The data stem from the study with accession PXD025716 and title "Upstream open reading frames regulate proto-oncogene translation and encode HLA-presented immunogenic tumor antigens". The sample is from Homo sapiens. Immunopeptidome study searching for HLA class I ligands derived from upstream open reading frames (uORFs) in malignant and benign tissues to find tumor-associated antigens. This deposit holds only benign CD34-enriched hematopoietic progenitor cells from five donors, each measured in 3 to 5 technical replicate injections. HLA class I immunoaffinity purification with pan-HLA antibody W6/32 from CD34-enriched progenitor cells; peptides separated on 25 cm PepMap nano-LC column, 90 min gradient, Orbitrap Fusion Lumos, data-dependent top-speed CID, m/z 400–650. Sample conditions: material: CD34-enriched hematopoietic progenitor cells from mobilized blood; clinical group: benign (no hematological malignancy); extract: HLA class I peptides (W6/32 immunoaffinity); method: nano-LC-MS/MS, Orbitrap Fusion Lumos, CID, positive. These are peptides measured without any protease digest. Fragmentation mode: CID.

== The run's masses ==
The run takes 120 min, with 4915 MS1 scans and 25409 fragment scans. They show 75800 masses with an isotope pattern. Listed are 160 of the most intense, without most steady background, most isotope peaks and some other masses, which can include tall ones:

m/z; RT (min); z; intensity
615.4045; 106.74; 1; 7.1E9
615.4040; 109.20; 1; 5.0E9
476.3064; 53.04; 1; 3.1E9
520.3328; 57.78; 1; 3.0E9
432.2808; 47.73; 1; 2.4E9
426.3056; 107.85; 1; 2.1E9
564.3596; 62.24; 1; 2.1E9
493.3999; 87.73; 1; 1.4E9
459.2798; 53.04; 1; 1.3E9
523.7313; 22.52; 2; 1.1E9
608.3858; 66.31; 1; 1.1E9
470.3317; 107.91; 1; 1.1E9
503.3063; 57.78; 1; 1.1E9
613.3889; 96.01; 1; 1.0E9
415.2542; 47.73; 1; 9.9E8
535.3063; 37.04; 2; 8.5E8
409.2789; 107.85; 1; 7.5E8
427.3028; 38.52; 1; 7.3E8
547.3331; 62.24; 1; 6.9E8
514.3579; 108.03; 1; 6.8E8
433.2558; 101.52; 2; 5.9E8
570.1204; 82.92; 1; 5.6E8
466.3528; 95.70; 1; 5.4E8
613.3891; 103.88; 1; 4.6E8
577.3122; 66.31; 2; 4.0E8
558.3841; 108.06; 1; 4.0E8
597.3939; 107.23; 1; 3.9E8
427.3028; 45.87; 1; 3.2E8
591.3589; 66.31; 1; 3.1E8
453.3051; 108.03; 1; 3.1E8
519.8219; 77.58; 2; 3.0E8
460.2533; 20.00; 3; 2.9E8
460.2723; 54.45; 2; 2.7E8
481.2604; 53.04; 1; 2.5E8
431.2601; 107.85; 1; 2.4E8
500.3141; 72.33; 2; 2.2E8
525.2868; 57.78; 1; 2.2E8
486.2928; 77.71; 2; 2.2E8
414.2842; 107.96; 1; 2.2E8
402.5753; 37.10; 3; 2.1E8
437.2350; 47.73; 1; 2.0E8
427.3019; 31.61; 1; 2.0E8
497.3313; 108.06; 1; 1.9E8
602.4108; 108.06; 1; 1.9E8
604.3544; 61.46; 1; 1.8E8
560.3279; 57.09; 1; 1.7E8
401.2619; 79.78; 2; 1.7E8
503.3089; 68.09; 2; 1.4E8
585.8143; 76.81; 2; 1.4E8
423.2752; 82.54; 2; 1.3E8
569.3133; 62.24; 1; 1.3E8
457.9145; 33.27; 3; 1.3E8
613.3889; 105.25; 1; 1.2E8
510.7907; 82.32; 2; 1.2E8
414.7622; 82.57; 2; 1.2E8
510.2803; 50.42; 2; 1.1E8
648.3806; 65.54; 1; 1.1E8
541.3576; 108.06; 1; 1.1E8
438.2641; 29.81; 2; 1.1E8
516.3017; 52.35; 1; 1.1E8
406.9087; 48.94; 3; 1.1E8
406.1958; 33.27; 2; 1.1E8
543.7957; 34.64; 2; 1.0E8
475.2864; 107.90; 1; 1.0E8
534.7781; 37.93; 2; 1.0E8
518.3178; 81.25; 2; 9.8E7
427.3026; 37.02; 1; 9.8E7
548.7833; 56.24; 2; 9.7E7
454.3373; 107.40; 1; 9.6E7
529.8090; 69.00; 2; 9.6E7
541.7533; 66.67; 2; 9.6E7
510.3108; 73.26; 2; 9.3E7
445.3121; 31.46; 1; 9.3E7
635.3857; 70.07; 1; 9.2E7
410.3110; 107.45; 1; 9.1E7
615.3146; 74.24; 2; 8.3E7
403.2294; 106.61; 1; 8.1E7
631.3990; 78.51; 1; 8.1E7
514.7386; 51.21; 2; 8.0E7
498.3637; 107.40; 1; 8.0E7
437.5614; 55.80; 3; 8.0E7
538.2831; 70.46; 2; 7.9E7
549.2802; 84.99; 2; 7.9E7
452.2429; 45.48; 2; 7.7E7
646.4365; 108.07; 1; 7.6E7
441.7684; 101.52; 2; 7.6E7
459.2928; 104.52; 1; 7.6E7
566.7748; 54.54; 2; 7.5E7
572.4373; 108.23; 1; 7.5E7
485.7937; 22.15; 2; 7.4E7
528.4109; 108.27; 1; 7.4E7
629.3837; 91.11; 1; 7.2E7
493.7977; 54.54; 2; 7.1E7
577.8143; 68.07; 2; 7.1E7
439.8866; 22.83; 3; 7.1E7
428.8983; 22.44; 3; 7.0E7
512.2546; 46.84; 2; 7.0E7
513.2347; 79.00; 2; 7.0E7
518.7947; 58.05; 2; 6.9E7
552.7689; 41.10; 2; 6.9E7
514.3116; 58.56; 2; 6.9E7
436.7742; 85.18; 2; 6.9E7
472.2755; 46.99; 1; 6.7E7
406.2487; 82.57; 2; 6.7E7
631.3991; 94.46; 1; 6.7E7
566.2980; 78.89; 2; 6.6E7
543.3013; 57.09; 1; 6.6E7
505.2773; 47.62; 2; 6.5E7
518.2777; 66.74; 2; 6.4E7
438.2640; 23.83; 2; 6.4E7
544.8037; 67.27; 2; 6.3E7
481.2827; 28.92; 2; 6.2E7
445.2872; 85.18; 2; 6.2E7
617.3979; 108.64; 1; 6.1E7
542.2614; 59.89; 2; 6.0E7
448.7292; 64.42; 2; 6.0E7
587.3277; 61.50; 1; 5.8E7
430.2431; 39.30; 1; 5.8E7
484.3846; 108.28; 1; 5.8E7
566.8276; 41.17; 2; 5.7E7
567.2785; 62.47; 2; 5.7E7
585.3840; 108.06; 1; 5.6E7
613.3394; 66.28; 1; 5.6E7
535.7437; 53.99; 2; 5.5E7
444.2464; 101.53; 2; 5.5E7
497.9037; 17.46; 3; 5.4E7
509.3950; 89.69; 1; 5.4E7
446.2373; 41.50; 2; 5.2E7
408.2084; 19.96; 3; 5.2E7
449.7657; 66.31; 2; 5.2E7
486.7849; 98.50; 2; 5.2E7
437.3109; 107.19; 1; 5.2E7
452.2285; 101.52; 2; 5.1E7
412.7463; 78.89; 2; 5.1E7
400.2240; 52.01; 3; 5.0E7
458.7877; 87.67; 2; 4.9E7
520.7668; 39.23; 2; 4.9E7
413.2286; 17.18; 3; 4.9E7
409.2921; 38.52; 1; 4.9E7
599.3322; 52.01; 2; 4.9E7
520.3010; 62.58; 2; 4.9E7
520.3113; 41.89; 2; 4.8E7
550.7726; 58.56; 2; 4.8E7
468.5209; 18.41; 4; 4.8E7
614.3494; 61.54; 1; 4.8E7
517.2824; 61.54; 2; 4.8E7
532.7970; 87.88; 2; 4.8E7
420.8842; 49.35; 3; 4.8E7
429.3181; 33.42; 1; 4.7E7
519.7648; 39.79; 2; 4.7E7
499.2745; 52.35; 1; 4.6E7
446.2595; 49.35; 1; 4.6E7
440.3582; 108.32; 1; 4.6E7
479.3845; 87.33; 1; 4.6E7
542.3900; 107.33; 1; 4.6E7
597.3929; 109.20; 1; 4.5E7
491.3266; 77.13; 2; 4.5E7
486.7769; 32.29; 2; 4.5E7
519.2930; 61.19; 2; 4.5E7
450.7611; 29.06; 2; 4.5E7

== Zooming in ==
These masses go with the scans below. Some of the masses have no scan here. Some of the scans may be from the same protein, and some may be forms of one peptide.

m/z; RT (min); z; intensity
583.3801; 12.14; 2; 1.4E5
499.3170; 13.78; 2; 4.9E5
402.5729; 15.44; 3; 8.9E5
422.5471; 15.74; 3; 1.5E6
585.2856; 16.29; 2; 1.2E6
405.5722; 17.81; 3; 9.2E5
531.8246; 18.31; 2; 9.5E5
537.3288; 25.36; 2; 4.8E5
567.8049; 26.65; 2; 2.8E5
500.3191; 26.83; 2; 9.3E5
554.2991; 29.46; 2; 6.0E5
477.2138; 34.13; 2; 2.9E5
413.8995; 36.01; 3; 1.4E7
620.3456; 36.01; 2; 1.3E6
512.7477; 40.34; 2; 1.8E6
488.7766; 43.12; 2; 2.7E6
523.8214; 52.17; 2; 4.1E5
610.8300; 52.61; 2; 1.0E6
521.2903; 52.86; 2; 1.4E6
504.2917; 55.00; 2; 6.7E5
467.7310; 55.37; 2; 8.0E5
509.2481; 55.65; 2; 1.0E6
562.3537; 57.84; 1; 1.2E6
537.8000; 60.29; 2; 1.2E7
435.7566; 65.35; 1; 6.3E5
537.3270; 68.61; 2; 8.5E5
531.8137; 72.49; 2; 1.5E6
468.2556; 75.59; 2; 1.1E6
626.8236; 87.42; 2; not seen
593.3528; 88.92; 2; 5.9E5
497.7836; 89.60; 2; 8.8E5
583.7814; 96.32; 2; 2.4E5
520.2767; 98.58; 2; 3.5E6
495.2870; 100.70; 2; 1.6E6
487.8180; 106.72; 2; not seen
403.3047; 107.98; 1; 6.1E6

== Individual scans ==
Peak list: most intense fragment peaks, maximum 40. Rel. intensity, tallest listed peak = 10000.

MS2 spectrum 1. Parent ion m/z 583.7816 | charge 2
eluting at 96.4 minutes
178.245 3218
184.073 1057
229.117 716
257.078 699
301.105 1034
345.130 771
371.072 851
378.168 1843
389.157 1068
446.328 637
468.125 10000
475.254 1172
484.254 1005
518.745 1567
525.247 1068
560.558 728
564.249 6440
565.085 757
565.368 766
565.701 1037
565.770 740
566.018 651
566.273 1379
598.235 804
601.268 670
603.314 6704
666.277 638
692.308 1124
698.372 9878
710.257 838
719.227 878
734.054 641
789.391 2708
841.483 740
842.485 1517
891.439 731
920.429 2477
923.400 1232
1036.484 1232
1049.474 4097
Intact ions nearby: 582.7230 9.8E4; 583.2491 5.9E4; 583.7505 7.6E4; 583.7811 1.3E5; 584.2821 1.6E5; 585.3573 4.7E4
Peak identities: y2-H2O (229.117), y3 (378.168), b4 (475.254), y4 (564.249), b5 (603.314), y5 (692.308), b6 (789.391), b7 (920.429), b8 (1049.474)
Rank 1: VFDLQWMEV [0.99]

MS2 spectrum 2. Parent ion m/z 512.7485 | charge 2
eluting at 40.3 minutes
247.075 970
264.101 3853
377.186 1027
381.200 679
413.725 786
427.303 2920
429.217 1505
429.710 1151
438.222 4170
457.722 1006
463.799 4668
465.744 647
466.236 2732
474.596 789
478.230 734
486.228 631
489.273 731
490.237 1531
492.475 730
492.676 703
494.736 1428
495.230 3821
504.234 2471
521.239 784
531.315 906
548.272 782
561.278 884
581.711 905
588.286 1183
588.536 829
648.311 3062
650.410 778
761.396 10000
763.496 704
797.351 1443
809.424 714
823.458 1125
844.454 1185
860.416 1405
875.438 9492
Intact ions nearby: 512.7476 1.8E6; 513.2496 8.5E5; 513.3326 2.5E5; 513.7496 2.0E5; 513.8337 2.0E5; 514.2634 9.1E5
Peak identities: y2-NH3 (247.075), y2 (264.101), y3 (377.186), b7^2 (381.200), b8-H2O^2 (429.217), b8-NH3^2 (429.710), b8^2 (438.222), precursor-NH3^2 (504.234), y5 (521.239), b5 (561.278), b6 (648.311), b7 (761.396), y7 (797.351), b8 (875.438)
Rank 1: ARFEGSLNM [0.99]

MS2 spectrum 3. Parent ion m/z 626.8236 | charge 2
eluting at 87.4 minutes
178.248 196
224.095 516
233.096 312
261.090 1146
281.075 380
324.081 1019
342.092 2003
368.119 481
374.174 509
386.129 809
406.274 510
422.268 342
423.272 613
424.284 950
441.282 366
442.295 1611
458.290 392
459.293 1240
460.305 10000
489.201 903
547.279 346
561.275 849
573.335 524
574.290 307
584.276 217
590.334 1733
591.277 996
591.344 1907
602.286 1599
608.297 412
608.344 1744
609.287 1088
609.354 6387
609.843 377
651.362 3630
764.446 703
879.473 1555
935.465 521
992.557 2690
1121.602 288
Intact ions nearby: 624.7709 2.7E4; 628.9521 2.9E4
Peak identities: a2 (233.096), b2 (261.090), b3 (374.174), b4 (489.201), b9^2 (561.275), a5 (574.290), b5-H2O (584.276), b5 (602.286), y5 (651.362), y6 (764.446), y7 (879.473), b8 (935.465), y8 (992.557), y9 (1121.602)
Rank 1: MEIDIPHVWL [0.99]

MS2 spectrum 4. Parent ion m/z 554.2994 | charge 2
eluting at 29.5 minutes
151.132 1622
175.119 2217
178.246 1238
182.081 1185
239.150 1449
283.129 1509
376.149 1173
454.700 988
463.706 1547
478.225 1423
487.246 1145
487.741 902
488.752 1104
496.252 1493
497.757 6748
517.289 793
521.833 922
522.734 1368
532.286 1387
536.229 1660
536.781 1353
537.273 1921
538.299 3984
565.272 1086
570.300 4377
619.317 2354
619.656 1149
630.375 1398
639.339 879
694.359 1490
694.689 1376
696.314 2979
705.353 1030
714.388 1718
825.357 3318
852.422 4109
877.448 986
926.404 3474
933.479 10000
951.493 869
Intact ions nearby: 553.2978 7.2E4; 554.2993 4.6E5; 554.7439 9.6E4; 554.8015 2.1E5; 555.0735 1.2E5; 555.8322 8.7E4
Peak identities: y1 (175.119), b2-NH3 (239.150), y4 (478.225), y8-NH3^2 (496.252), b4 (517.289), b5 (630.375), y6 (705.353), y7 (852.422), b8 (933.479)
Rank 1: VRFNISTDR [0.99]

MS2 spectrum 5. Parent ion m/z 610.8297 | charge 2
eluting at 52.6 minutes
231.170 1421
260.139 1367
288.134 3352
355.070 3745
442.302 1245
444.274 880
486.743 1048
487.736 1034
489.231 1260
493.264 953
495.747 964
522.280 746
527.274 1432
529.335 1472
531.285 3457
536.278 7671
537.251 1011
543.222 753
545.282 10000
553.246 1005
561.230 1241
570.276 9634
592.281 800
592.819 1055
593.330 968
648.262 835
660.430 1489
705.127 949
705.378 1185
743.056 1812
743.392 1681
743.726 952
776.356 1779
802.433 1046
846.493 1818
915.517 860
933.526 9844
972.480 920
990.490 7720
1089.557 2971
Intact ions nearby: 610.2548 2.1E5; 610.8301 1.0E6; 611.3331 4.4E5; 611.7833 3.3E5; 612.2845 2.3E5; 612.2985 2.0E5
Peak identities: y2 (231.170), a2 (260.139), b2 (288.134), int KTLV (442.302), b9-H2O^2 (486.743), b9^2 (495.747), b10-H2O^2 (536.278), b5-H2O (543.222), b10^2 (545.282), b5 (561.230), b6 (648.262), y6 (660.430), b7 (776.356), y8 (846.493), y9-H2O (915.517), y9 (933.526), b9-H2O (972.480), b9 (990.490), b10 (1089.557)
Rank 1: TWSGESKTLVL [0.99]

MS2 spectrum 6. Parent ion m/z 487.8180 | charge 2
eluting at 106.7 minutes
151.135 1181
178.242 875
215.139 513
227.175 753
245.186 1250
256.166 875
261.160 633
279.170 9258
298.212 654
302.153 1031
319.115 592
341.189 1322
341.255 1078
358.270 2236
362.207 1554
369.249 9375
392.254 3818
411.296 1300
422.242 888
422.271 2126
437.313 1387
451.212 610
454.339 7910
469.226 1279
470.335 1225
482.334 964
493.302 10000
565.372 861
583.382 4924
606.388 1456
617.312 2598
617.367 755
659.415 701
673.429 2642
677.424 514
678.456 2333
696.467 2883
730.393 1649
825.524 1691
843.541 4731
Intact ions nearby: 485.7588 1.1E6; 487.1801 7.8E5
Peak identities: int LT (215.139), b2 (227.175), int LAA (256.166), y2-H2O (261.160), y2 (279.170), b3 (298.212), a4 (341.255), int TIF (362.207), b4 (369.249), y3 (392.254), a5 (454.339), b5 (482.334), y4 (493.302), b6-H2O (565.372), b6 (583.382), y5 (606.388), y6-H2O (659.415), y6 (677.424), b7-H2O (678.456), b7 (696.467), b8-H2O (825.524), b8 (843.541)
Rank 1: ILAALTIFL [0.98]
Probable second peptide in the scan: AMVPFAILL/2 at m/z 487.79, with y2 (245.186), b3 (302.153), y3 (358.270), b6 (617.312), y6 (673.429), b7 (730.393)

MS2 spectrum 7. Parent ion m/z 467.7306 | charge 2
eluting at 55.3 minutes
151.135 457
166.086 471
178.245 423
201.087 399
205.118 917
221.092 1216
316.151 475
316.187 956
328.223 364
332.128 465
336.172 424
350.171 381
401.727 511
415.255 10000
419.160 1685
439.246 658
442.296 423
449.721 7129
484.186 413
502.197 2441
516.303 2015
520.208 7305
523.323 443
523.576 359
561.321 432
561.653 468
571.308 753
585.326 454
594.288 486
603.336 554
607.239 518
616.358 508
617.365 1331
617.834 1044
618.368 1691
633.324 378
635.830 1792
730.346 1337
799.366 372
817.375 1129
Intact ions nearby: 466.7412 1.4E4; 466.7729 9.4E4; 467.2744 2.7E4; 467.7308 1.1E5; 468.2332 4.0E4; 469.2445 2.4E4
Peak identities: b2 (201.087), y2 (205.118), b3 (332.128), y4 (415.255), b4 (419.160), b5-H2O (502.197), y5 (516.303), b5 (520.208), y6-H2O (585.326), y6 (603.336), b7 (730.346), b8-H2O (799.366), b8 (817.375)
Rank 1: AEMSTPLSV [0.99]

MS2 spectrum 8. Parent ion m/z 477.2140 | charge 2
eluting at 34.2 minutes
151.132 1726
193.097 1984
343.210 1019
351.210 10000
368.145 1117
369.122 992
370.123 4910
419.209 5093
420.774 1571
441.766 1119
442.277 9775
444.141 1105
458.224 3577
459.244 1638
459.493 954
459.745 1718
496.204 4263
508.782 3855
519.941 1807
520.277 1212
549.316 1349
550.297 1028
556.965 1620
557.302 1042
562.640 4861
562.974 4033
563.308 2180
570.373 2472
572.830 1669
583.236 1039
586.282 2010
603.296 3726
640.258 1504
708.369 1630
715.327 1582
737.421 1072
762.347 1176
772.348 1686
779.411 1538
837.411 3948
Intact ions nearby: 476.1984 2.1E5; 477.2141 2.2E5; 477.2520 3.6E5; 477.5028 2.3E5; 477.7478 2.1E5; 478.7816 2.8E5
Peak identities: y3 (368.145), b5 (458.224), y4 (496.204), y5 (583.236), b6 (586.282), y6 (640.258), b7 (715.327), b8 (772.348)
Rank 1: AELGSQEGY [0.99]

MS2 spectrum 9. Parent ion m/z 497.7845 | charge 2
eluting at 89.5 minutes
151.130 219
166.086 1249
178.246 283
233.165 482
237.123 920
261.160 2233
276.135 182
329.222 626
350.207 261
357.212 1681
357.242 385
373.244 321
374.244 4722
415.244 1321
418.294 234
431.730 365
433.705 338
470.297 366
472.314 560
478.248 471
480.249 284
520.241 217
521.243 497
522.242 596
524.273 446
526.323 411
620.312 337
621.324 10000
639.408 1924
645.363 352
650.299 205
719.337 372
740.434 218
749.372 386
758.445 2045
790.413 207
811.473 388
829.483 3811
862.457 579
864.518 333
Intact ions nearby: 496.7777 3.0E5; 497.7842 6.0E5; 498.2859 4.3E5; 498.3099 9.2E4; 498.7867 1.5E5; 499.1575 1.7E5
Peak identities: y1 (166.086), a2 (233.165), y2 (237.123), b2 (261.160), y3 (350.207), b3 (374.244), y5 (524.273), y6 (621.324), b6 (645.363), b7-H2O (740.434), b7 (758.445), b8-H2O (811.473), b8 (829.483)
Rank 1: IFIPSSIAF [0.99]

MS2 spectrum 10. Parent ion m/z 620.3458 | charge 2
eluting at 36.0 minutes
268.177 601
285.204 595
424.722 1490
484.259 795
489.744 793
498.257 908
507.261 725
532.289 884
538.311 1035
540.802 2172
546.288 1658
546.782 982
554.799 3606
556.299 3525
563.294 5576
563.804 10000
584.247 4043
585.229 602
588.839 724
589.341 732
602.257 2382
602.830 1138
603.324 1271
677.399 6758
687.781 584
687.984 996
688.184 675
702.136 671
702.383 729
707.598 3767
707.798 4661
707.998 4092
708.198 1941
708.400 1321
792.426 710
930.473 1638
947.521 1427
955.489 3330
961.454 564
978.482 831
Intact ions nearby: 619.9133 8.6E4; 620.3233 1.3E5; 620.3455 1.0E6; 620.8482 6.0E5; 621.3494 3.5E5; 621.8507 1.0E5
Peak identities: b2-NH3 (268.177), b2 (285.204), b6^2 (424.722), b7-NH3^2 (489.744), b7^2 (498.257), b8-NH3^2 (546.288), b8^2 (554.799), y8^2 (556.299), b4 (563.294), y5 (677.399), y6 (792.426), y7 (955.489), b7-NH3 (978.482)
Rank 1: KRYDREFLL [0.99]

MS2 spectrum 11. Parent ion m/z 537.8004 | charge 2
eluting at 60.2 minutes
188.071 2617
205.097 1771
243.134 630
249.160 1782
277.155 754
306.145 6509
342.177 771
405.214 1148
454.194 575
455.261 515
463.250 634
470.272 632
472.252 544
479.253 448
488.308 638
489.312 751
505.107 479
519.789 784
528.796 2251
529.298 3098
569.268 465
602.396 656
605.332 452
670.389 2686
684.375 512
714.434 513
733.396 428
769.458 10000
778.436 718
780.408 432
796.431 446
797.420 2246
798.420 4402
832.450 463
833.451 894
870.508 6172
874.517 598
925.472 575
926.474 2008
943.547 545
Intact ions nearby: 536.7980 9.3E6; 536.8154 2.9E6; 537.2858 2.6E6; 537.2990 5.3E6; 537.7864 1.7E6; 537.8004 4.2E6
Peak identities: y1 (205.097), int EI (243.134), y2 (306.145), y3 (405.214), b4 (470.272), precursor-H2O^2 (528.796), y5 (605.332), b6 (670.389), b7 (769.458), b8 (870.508), y7 (874.517)
Rank 1: AEIRSLVTW [0.99]

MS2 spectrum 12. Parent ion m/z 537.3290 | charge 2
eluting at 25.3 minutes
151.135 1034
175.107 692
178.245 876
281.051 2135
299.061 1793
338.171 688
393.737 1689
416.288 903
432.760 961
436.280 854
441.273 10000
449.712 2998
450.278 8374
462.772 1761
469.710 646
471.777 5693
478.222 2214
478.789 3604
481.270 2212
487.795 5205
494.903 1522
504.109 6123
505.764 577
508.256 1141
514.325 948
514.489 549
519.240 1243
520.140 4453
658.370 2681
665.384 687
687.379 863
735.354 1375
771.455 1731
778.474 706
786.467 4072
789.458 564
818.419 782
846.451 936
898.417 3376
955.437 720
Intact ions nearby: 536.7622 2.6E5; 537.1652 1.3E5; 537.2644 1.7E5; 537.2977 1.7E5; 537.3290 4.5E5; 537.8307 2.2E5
Peak identities: y2 (175.107), b6^2 (393.737), y4 (416.288), b7-H2O^2 (441.273), b7^2 (450.278), b8^2 (478.789), b5 (658.370), b6 (786.467), y7 (789.458)
Rank 1: KRMLEKLGV [0.99]

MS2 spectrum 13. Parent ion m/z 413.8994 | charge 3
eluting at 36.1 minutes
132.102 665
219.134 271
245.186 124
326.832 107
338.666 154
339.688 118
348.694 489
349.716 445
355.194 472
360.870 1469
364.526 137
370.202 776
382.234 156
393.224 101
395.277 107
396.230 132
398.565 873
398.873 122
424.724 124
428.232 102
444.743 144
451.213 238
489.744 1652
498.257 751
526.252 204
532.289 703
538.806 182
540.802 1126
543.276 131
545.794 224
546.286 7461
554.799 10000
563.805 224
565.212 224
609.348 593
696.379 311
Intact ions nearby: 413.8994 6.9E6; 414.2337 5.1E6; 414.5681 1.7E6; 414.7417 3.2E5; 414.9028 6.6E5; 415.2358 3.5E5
The same neutral mass as scan 10, in a different charge state and at about the same time. The peaks in common include scan 10's b6^2, b7^2 and b8^2.
Peak identities: y1 (132.102), y2 (245.186), b6^2 (424.724), b7-NH3^2 (489.744), b7^2 (498.257), b8-H2O^2 (545.794), b8-NH3^2 (546.286), b8^2 (554.799)
Rank 1: KRYDREFLL [0.90]

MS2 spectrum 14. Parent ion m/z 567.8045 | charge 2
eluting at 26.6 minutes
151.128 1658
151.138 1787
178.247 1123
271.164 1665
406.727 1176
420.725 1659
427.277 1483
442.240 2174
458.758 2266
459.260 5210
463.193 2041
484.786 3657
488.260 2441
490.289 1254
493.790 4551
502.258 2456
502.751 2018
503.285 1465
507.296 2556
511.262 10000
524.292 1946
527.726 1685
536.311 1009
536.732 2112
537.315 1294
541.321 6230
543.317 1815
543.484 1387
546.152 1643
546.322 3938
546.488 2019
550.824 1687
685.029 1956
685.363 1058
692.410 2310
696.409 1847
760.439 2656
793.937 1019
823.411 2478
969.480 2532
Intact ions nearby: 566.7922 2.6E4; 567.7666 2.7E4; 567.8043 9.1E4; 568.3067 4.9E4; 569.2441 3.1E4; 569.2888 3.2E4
Peak identities: b4^2 (271.164), b7^2 (420.725), b8^2 (502.258), b4-NH3 (524.292), b4 (541.321), b7-NH3 (823.411)
Rank 1: RRLDGNQYL [0.90]

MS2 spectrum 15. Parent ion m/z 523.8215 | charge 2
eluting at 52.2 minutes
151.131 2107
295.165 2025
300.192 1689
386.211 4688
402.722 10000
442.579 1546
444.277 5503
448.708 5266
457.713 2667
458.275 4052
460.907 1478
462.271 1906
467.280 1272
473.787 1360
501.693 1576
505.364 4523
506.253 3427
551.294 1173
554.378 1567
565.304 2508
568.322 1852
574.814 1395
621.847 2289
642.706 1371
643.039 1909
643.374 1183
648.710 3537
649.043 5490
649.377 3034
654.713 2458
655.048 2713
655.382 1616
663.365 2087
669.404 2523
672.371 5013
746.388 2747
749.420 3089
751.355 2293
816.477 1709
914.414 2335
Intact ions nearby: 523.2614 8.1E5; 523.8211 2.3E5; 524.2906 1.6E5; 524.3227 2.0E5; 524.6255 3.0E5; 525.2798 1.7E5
Peak identities: b8^2 (458.275), b5 (554.378), b6 (669.404), b7 (816.477)
Rank 1: GRIKVDFVI [0.90]

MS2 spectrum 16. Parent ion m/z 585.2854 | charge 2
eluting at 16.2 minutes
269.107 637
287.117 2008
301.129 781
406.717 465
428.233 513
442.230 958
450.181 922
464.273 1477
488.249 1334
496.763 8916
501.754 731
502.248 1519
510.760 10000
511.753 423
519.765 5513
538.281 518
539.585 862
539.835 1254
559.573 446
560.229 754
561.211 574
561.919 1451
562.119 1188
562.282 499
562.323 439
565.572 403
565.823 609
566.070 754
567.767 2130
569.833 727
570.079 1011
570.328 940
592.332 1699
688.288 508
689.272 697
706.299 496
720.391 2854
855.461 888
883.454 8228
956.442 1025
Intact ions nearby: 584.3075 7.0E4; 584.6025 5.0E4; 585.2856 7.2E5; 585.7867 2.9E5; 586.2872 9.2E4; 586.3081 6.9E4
Peak identities: y2-H2O (269.107), y2 (287.117), int YH (301.129), b7^2 (442.230), y3 (450.181), b4 (464.273), b8-H2O^2 (501.754), b8-NH3^2 (502.248), b8^2 (510.760), y4-H2O (560.229), y4-NH3 (561.211), b5 (592.332), y5-NH3 (689.272), y5 (706.299), b6 (720.391), a7 (855.461), b7 (883.454), y7 (956.442)
Rank 1: GRHIQQYHM [0.99]

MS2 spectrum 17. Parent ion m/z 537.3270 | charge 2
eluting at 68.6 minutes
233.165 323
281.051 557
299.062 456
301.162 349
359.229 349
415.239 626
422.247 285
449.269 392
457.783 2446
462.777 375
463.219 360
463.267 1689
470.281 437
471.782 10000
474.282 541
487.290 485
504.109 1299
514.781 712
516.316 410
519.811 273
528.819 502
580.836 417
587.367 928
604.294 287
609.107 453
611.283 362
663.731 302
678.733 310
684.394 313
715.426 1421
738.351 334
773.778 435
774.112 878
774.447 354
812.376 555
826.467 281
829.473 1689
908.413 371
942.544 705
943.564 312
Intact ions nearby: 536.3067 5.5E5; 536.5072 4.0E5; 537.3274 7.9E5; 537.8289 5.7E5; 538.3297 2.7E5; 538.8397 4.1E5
Peak identities: y3 (359.229), b7^2 (415.239), b8-H2O^2 (462.777), b8-NH3^2 (463.267), b8^2 (471.782), b4 (474.282), y4 (487.290), precursor-NH3^2 (528.819), b5 (587.367), b6 (715.426), b7 (829.473), b8 (942.544)
Rank 1: ARVFLQNLL [0.99]

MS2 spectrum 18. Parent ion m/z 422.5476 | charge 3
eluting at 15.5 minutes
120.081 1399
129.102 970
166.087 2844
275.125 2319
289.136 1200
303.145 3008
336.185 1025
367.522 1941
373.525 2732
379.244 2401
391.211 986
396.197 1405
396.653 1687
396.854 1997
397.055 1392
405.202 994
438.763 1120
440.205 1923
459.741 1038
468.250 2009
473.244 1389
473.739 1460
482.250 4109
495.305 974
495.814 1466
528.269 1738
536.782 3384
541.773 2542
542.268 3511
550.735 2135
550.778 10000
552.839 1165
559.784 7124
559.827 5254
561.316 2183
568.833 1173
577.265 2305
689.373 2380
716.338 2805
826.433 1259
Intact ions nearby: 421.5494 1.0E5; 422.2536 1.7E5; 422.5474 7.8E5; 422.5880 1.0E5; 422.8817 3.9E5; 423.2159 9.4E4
Peak identities: F immonium (120.081), y1 (166.087), int HH (275.125), y4^2 (289.136), y2 (303.145), b5-H2O^2 (336.185), b6-NH3^2 (405.202), y3 (440.205), b7-H2O^2 (473.244), b7-NH3^2 (473.739), b7^2 (482.250), b8-H2O^2 (541.773), b8-NH3^2 (542.268), b8^2 (550.778), b4 (561.316), y4 (577.265), b5 (689.373), b6 (826.433)
Rank 1: QRYLQHHHF [0.99]

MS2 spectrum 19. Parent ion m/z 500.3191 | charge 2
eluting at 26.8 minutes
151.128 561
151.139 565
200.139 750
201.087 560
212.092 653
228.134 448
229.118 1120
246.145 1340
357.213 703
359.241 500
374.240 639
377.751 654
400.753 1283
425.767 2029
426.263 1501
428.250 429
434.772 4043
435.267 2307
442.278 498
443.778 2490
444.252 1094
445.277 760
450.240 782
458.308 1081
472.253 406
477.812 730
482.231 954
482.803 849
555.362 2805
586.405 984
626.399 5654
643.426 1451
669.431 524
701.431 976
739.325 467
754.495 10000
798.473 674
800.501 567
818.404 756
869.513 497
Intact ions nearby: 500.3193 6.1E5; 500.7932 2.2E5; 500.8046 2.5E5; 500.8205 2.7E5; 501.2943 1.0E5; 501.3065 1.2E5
Peak identities: int AK (200.139), y2-H2O (228.134), y2-NH3 (229.118), y2 (246.145), y3-NH3 (357.213), y3 (374.240), b7^2 (377.751), b8-H2O^2 (425.767), b8-NH3^2 (426.263), y4-NH3 (428.250), b8^2 (434.772), b4 (442.278), y4 (445.277), b5 (555.362), b6 (626.399), b7 (754.495)
Rank 1: ARTLLAKNL [0.99]

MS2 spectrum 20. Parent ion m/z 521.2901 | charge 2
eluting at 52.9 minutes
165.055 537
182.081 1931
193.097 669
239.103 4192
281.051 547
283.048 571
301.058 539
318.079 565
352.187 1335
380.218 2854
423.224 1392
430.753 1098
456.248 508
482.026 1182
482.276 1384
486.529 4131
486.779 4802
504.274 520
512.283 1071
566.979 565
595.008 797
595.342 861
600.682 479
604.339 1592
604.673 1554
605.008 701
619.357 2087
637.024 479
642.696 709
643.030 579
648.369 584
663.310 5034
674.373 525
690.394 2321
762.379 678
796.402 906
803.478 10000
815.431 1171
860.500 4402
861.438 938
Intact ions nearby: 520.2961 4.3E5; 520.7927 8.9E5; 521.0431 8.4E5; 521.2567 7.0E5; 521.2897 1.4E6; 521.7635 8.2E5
Peak identities: y1 (182.081), y2 (239.103), y3 (352.187), y4 (423.224), b8^2 (430.753), precursor-H2O^2 (512.283), b5 (619.357), b6 (690.394), b7 (803.478), b8 (860.500)
Rank 1: SRIYVALGY [0.98]

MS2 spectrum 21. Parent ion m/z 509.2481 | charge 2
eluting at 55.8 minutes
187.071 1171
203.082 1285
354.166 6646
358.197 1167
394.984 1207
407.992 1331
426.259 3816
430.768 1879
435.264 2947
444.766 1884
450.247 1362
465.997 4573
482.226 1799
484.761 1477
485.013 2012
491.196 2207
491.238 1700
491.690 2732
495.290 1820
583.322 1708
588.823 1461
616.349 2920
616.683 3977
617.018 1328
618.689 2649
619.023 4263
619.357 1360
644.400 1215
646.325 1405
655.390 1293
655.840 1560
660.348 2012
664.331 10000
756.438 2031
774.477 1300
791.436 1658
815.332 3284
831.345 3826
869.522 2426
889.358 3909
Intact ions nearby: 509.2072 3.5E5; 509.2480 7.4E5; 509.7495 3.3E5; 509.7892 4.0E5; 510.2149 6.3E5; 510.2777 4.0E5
Peak identities: y3 (354.166), y4 (482.226), b6-H2O (646.325), b6 (664.331)
Rank 1: YSITAQSTF [0.90]

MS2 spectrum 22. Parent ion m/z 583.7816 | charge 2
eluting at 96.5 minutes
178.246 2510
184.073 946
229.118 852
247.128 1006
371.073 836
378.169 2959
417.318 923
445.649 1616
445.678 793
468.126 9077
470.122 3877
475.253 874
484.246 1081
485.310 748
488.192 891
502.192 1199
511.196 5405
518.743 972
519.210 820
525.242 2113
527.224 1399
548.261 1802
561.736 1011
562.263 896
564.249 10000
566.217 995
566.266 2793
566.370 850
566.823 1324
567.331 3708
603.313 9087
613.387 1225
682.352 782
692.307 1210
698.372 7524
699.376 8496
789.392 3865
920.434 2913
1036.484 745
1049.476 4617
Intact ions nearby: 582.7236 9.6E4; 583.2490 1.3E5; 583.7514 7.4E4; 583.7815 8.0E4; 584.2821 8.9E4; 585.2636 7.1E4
The same precursor as scan 1 and at about the same time. Shared peaks include that scan's b4, b5, b6, b7, b8, y3, y4 and y5.
Peak identities: y2-H2O (229.118), y2 (247.128), y3 (378.169), b4 (475.253), y4 (564.249), b5 (603.313), y5 (692.307), b6 (789.392), b7 (920.434), b8 (1049.476)
Rank 1: VFDLQWMEV [0.99]

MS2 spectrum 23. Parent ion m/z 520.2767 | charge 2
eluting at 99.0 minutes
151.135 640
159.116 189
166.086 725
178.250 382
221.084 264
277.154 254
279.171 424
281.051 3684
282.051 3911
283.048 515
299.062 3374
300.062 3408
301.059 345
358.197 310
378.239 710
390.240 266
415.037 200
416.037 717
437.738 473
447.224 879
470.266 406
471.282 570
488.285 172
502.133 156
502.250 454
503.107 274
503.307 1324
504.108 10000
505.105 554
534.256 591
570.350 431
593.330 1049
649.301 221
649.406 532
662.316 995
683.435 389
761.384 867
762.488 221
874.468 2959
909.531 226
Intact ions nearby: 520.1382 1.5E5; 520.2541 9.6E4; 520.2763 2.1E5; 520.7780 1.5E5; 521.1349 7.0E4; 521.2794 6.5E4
Peak identities: y1 (166.086), y2 (279.171), y3 (378.239), b4 (447.224), y4-H2O (488.285), b5 (534.256), y5 (593.330), b6 (662.316), b7 (761.384), b8 (874.468)
Rank 1: AFDLSQVLF [0.99]

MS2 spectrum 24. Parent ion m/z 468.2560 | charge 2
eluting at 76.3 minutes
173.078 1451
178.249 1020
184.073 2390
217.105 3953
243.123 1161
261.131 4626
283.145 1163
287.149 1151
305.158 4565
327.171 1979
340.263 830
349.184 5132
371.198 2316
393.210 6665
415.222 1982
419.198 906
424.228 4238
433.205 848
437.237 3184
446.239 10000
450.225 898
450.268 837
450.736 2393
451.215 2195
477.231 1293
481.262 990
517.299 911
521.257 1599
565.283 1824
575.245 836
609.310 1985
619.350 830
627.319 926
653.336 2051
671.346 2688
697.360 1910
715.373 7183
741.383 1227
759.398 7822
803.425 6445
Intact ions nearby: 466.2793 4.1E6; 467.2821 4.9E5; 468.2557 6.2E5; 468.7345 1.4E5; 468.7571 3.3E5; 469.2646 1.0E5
Peak identities: no ion series assigned
Rank 1: unassigned

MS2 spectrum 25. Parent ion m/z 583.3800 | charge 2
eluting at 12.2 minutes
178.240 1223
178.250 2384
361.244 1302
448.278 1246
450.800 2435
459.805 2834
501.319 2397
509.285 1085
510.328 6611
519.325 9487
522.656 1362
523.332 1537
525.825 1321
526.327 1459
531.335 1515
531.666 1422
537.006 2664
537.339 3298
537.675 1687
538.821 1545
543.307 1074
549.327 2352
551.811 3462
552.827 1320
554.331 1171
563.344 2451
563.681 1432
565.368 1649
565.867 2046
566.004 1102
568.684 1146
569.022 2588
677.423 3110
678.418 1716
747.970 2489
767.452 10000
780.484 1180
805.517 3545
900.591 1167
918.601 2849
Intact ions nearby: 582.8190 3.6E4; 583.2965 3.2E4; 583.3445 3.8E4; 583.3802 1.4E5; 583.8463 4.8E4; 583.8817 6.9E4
Peak identities: y3 (361.244), b8-H2O^2 (450.800), b8^2 (459.805), b9-H2O^2 (501.319), b9^2 (510.328), b5 (549.327), b6 (677.423), b7 (805.517), b8-H2O (900.591), b8 (918.601)
Rank 1: ARHAIKKITK [0.99]

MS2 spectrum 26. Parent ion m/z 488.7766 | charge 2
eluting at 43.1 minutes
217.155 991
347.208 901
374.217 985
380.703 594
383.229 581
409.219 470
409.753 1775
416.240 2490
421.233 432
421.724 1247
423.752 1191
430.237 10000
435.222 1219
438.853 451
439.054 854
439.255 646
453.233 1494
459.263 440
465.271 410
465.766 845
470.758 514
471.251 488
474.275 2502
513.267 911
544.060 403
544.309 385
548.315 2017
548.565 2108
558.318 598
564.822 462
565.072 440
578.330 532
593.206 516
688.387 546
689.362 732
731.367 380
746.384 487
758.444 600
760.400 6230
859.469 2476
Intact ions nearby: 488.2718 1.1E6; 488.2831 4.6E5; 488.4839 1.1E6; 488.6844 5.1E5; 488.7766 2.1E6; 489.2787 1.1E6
Peak identities: y2 (217.155), b3 (347.208), b7^2 (380.703), b8-H2O^2 (421.233), b8-NH3^2 (421.724), b8^2 (430.237), b6 (689.362), y7 (758.444), b7 (760.400), b8 (859.469)
Rank 1: FAKNDLAVV [0.99]

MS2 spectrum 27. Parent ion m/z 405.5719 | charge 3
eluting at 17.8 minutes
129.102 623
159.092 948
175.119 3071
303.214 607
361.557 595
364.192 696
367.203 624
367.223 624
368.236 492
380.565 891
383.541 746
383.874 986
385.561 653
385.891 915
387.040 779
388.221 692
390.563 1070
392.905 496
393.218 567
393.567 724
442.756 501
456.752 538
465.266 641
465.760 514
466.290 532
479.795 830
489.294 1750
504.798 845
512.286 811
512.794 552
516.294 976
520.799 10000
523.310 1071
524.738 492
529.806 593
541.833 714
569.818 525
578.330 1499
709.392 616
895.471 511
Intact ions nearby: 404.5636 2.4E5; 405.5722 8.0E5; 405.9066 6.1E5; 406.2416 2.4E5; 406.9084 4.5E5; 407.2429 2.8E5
Peak identities: W immonium (159.092), y1 (175.119), y2 (303.214), b3-NH3 (367.223), b7^2 (456.752), b4-NH3 (466.290), y3 (489.294), b8-NH3^2 (512.286), b8^2 (520.799), b5-NH3 (523.310), y8^2 (529.806), b6-NH3 (709.392), b7-NH3 (895.471)
Rank 1: RRAVGWWKR [0.99]

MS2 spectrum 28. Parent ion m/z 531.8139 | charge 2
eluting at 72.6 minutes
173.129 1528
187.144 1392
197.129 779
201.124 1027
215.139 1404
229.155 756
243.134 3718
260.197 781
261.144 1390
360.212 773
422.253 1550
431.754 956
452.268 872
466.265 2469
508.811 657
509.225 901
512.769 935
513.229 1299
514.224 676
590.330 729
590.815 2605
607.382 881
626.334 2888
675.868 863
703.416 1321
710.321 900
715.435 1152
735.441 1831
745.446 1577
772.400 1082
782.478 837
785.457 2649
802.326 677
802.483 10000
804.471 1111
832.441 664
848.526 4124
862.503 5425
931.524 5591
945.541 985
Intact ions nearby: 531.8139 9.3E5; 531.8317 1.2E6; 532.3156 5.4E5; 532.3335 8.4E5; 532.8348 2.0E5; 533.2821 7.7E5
Peak identities: a2 (173.129), b2 (201.124), y2-H2O (243.134), y2 (261.144), y3 (360.212), y7^2 (431.754), b8^2 (466.265), b5 (590.330), b6 (703.416), y6 (715.435), b7-NH3 (785.457), b7 (802.483), y7 (862.503), b8 (931.524)
Rank 1: SLFNKLVEL [0.99]

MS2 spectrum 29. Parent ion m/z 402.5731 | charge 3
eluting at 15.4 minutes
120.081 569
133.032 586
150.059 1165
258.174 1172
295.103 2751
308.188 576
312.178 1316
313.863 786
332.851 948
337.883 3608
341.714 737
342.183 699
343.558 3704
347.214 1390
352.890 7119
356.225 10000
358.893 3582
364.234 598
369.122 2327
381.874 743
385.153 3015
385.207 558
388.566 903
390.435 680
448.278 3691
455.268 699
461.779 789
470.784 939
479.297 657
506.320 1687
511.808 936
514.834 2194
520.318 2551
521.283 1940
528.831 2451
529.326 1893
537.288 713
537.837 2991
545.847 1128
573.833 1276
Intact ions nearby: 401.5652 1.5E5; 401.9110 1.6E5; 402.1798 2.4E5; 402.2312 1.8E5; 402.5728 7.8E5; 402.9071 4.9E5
Peak identities: F immonium (120.081), y1 (150.059), b5^2 (341.714), b7-NH3^2 (470.784), b7^2 (479.297), b8-NH3^2 (520.318), b8^2 (528.831)
Rank 1: RRVRNKFVM [0.90]

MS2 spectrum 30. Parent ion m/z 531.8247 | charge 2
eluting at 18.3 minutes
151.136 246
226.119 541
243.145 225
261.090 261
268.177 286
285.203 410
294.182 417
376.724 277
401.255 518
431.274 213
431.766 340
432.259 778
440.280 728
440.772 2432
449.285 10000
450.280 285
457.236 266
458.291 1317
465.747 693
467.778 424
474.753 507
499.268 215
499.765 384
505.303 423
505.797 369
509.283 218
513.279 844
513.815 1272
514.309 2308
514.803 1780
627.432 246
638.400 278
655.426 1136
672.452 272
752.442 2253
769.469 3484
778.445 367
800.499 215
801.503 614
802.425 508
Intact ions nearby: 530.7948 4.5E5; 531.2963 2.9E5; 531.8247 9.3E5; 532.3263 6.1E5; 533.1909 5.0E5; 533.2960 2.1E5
Peak identities: int NK (243.145), b2-NH3 (268.177), b2 (285.203), y2 (294.182), b7-NH3^2 (376.724), b8-H2O^2 (440.280), b8-NH3^2 (440.772), b8^2 (449.285), y8^2 (467.778), a6 (627.432), b6-NH3 (638.400), b6 (655.426), b7-NH3 (752.442), b7 (769.469), y7 (778.445)
Rank 1: KRLGSLNKF [0.99]

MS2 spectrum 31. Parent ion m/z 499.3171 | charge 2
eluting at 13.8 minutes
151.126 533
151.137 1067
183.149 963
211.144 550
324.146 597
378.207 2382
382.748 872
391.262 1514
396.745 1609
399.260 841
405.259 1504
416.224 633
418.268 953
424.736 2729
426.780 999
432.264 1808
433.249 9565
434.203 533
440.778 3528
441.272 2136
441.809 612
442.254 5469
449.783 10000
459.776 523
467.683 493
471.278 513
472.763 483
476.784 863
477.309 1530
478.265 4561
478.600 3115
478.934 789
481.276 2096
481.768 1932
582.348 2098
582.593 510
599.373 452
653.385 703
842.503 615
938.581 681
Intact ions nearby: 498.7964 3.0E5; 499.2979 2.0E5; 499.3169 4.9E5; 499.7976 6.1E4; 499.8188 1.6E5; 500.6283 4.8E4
Peak identities: b7-NH3^2 (396.745), y4 (399.260), b7^2 (405.259), b8-NH3^2 (432.264), b8^2 (440.778), b4 (471.278), b5-NH3 (582.348), b5 (599.373)
Rank 1: RRTGKPIAV [0.99]

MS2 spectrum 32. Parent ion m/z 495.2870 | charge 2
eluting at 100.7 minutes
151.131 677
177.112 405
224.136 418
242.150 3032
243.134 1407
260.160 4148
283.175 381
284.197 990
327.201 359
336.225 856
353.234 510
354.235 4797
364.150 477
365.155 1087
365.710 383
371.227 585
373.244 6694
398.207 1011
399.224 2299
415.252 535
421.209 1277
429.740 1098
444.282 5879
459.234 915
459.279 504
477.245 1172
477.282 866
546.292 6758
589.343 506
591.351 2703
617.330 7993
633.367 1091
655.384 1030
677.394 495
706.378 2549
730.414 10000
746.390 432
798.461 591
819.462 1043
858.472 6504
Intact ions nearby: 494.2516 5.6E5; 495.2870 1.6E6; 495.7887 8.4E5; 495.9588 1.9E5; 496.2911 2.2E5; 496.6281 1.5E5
Peak identities: y2-H2O (242.150), y2-NH3 (243.134), y2 (260.160), b3 (284.197), a4 (371.227), y3 (373.244), b4 (399.224), y4 (444.282), b5 (546.292), y5 (591.351), b6 (617.330), y6 (706.378), b7 (730.414), y7 (819.462), b8 (858.472)
Rank 1: GLIDFAIQL [0.99]

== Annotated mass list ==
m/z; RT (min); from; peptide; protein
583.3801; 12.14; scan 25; ARHAIKKITK; MED12
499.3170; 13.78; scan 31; RRTGKPIAV; CSDE1
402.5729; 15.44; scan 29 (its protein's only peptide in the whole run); RRVRNKFVM; TCEAL8 (rests on one peptide)
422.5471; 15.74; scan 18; QRYLQHHHF; GRAP2
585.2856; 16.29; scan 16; GRHIQQYHM; OS9
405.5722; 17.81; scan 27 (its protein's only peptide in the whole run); RRAVGWWKR; ARL6IP1 (rests on one peptide)
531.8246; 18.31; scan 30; KRLGSLNKF; DDX47
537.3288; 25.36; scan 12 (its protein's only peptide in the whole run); KRMLEKLGV; AIF1 (rests on one peptide)
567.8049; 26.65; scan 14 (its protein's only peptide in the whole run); RRLDGNQYL; SIRT1 (rests on one peptide)
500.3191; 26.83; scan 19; ARTLLAKNL; NCL
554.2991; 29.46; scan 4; VRFNISTDR; CSDE1
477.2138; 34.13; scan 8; AELGSQEGY; GRAP2
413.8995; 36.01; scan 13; KRYDREFLL; EIF4G1
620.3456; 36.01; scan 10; KRYDREFLL; EIF4G1
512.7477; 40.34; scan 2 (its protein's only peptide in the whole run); ARFEGSLNM; TUBE1 (rests on one peptide)
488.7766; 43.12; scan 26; FAKNDLAVV; NCL
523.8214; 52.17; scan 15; GRIKVDFVI; CSDE1
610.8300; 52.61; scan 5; TWSGESKTLVL; NCL
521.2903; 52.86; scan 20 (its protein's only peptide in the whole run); SRIYVALGY; UXT (rests on one peptide)
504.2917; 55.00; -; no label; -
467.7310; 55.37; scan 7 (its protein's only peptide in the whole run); AEMSTPLSV; RIPK1 (rests on one peptide)
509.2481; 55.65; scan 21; YSITAQSTF; RAP1A (or a close relative)
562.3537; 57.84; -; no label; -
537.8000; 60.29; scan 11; AEIRSLVTW; IFIT3 (or a close relative)
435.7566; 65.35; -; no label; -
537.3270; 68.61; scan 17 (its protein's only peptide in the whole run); ARVFLQNLL; FAH (rests on one peptide)
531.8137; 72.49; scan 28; SLFNKLVEL; SECISBP2L
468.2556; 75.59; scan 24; no label; -
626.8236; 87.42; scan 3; MEIDIPHVWL; EIF4G1
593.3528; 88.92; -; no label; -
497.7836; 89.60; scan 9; IFIPSSIAF; HSD17B11
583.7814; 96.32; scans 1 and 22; VFDLQWMEV; CCDC88A
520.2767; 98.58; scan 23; AFDLSQVLF; LONP2
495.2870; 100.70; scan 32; GLIDFAIQL; MED12 (or a close relative)
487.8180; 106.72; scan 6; ILAALTIFL; ATM
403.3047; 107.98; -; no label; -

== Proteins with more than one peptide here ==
- Scans 3, 10 and 13: 2 peptides of Eukaryotic translation initiation factor 4 gamma 1 (EIF4G1, Q04637). These scans cover residues 610-618 and 1329-1338 of its 1599 residues.
- Scans 4, 15 and 31: 3 peptides of Cold shock domain-containing protein E1 (CSDE1, O75534). These scans cover residues 77-85, 285-293 and 316-324 of its 798 residues.
- Scans 5, 19 and 26: 3 peptides of Nucleolin (NCL, P19338). These scans cover residues 331-339, 392-400 and 480-490 of its 710 residues.
- Scans 8 and 18: 2 peptides of GRB2-related adapter protein 2 (GRAP2, O75791). These scans cover residues 37-45 and 220-228 of its 330 residues.
- Scans 25 and 32: 2 peptides of Mediator of RNA polymerase II transcription subunit 12 (MED12, Q93074). These scans cover residues 767-776 and 888-896 of its 2177 residues. 1 of the peptides could also come from a close relative.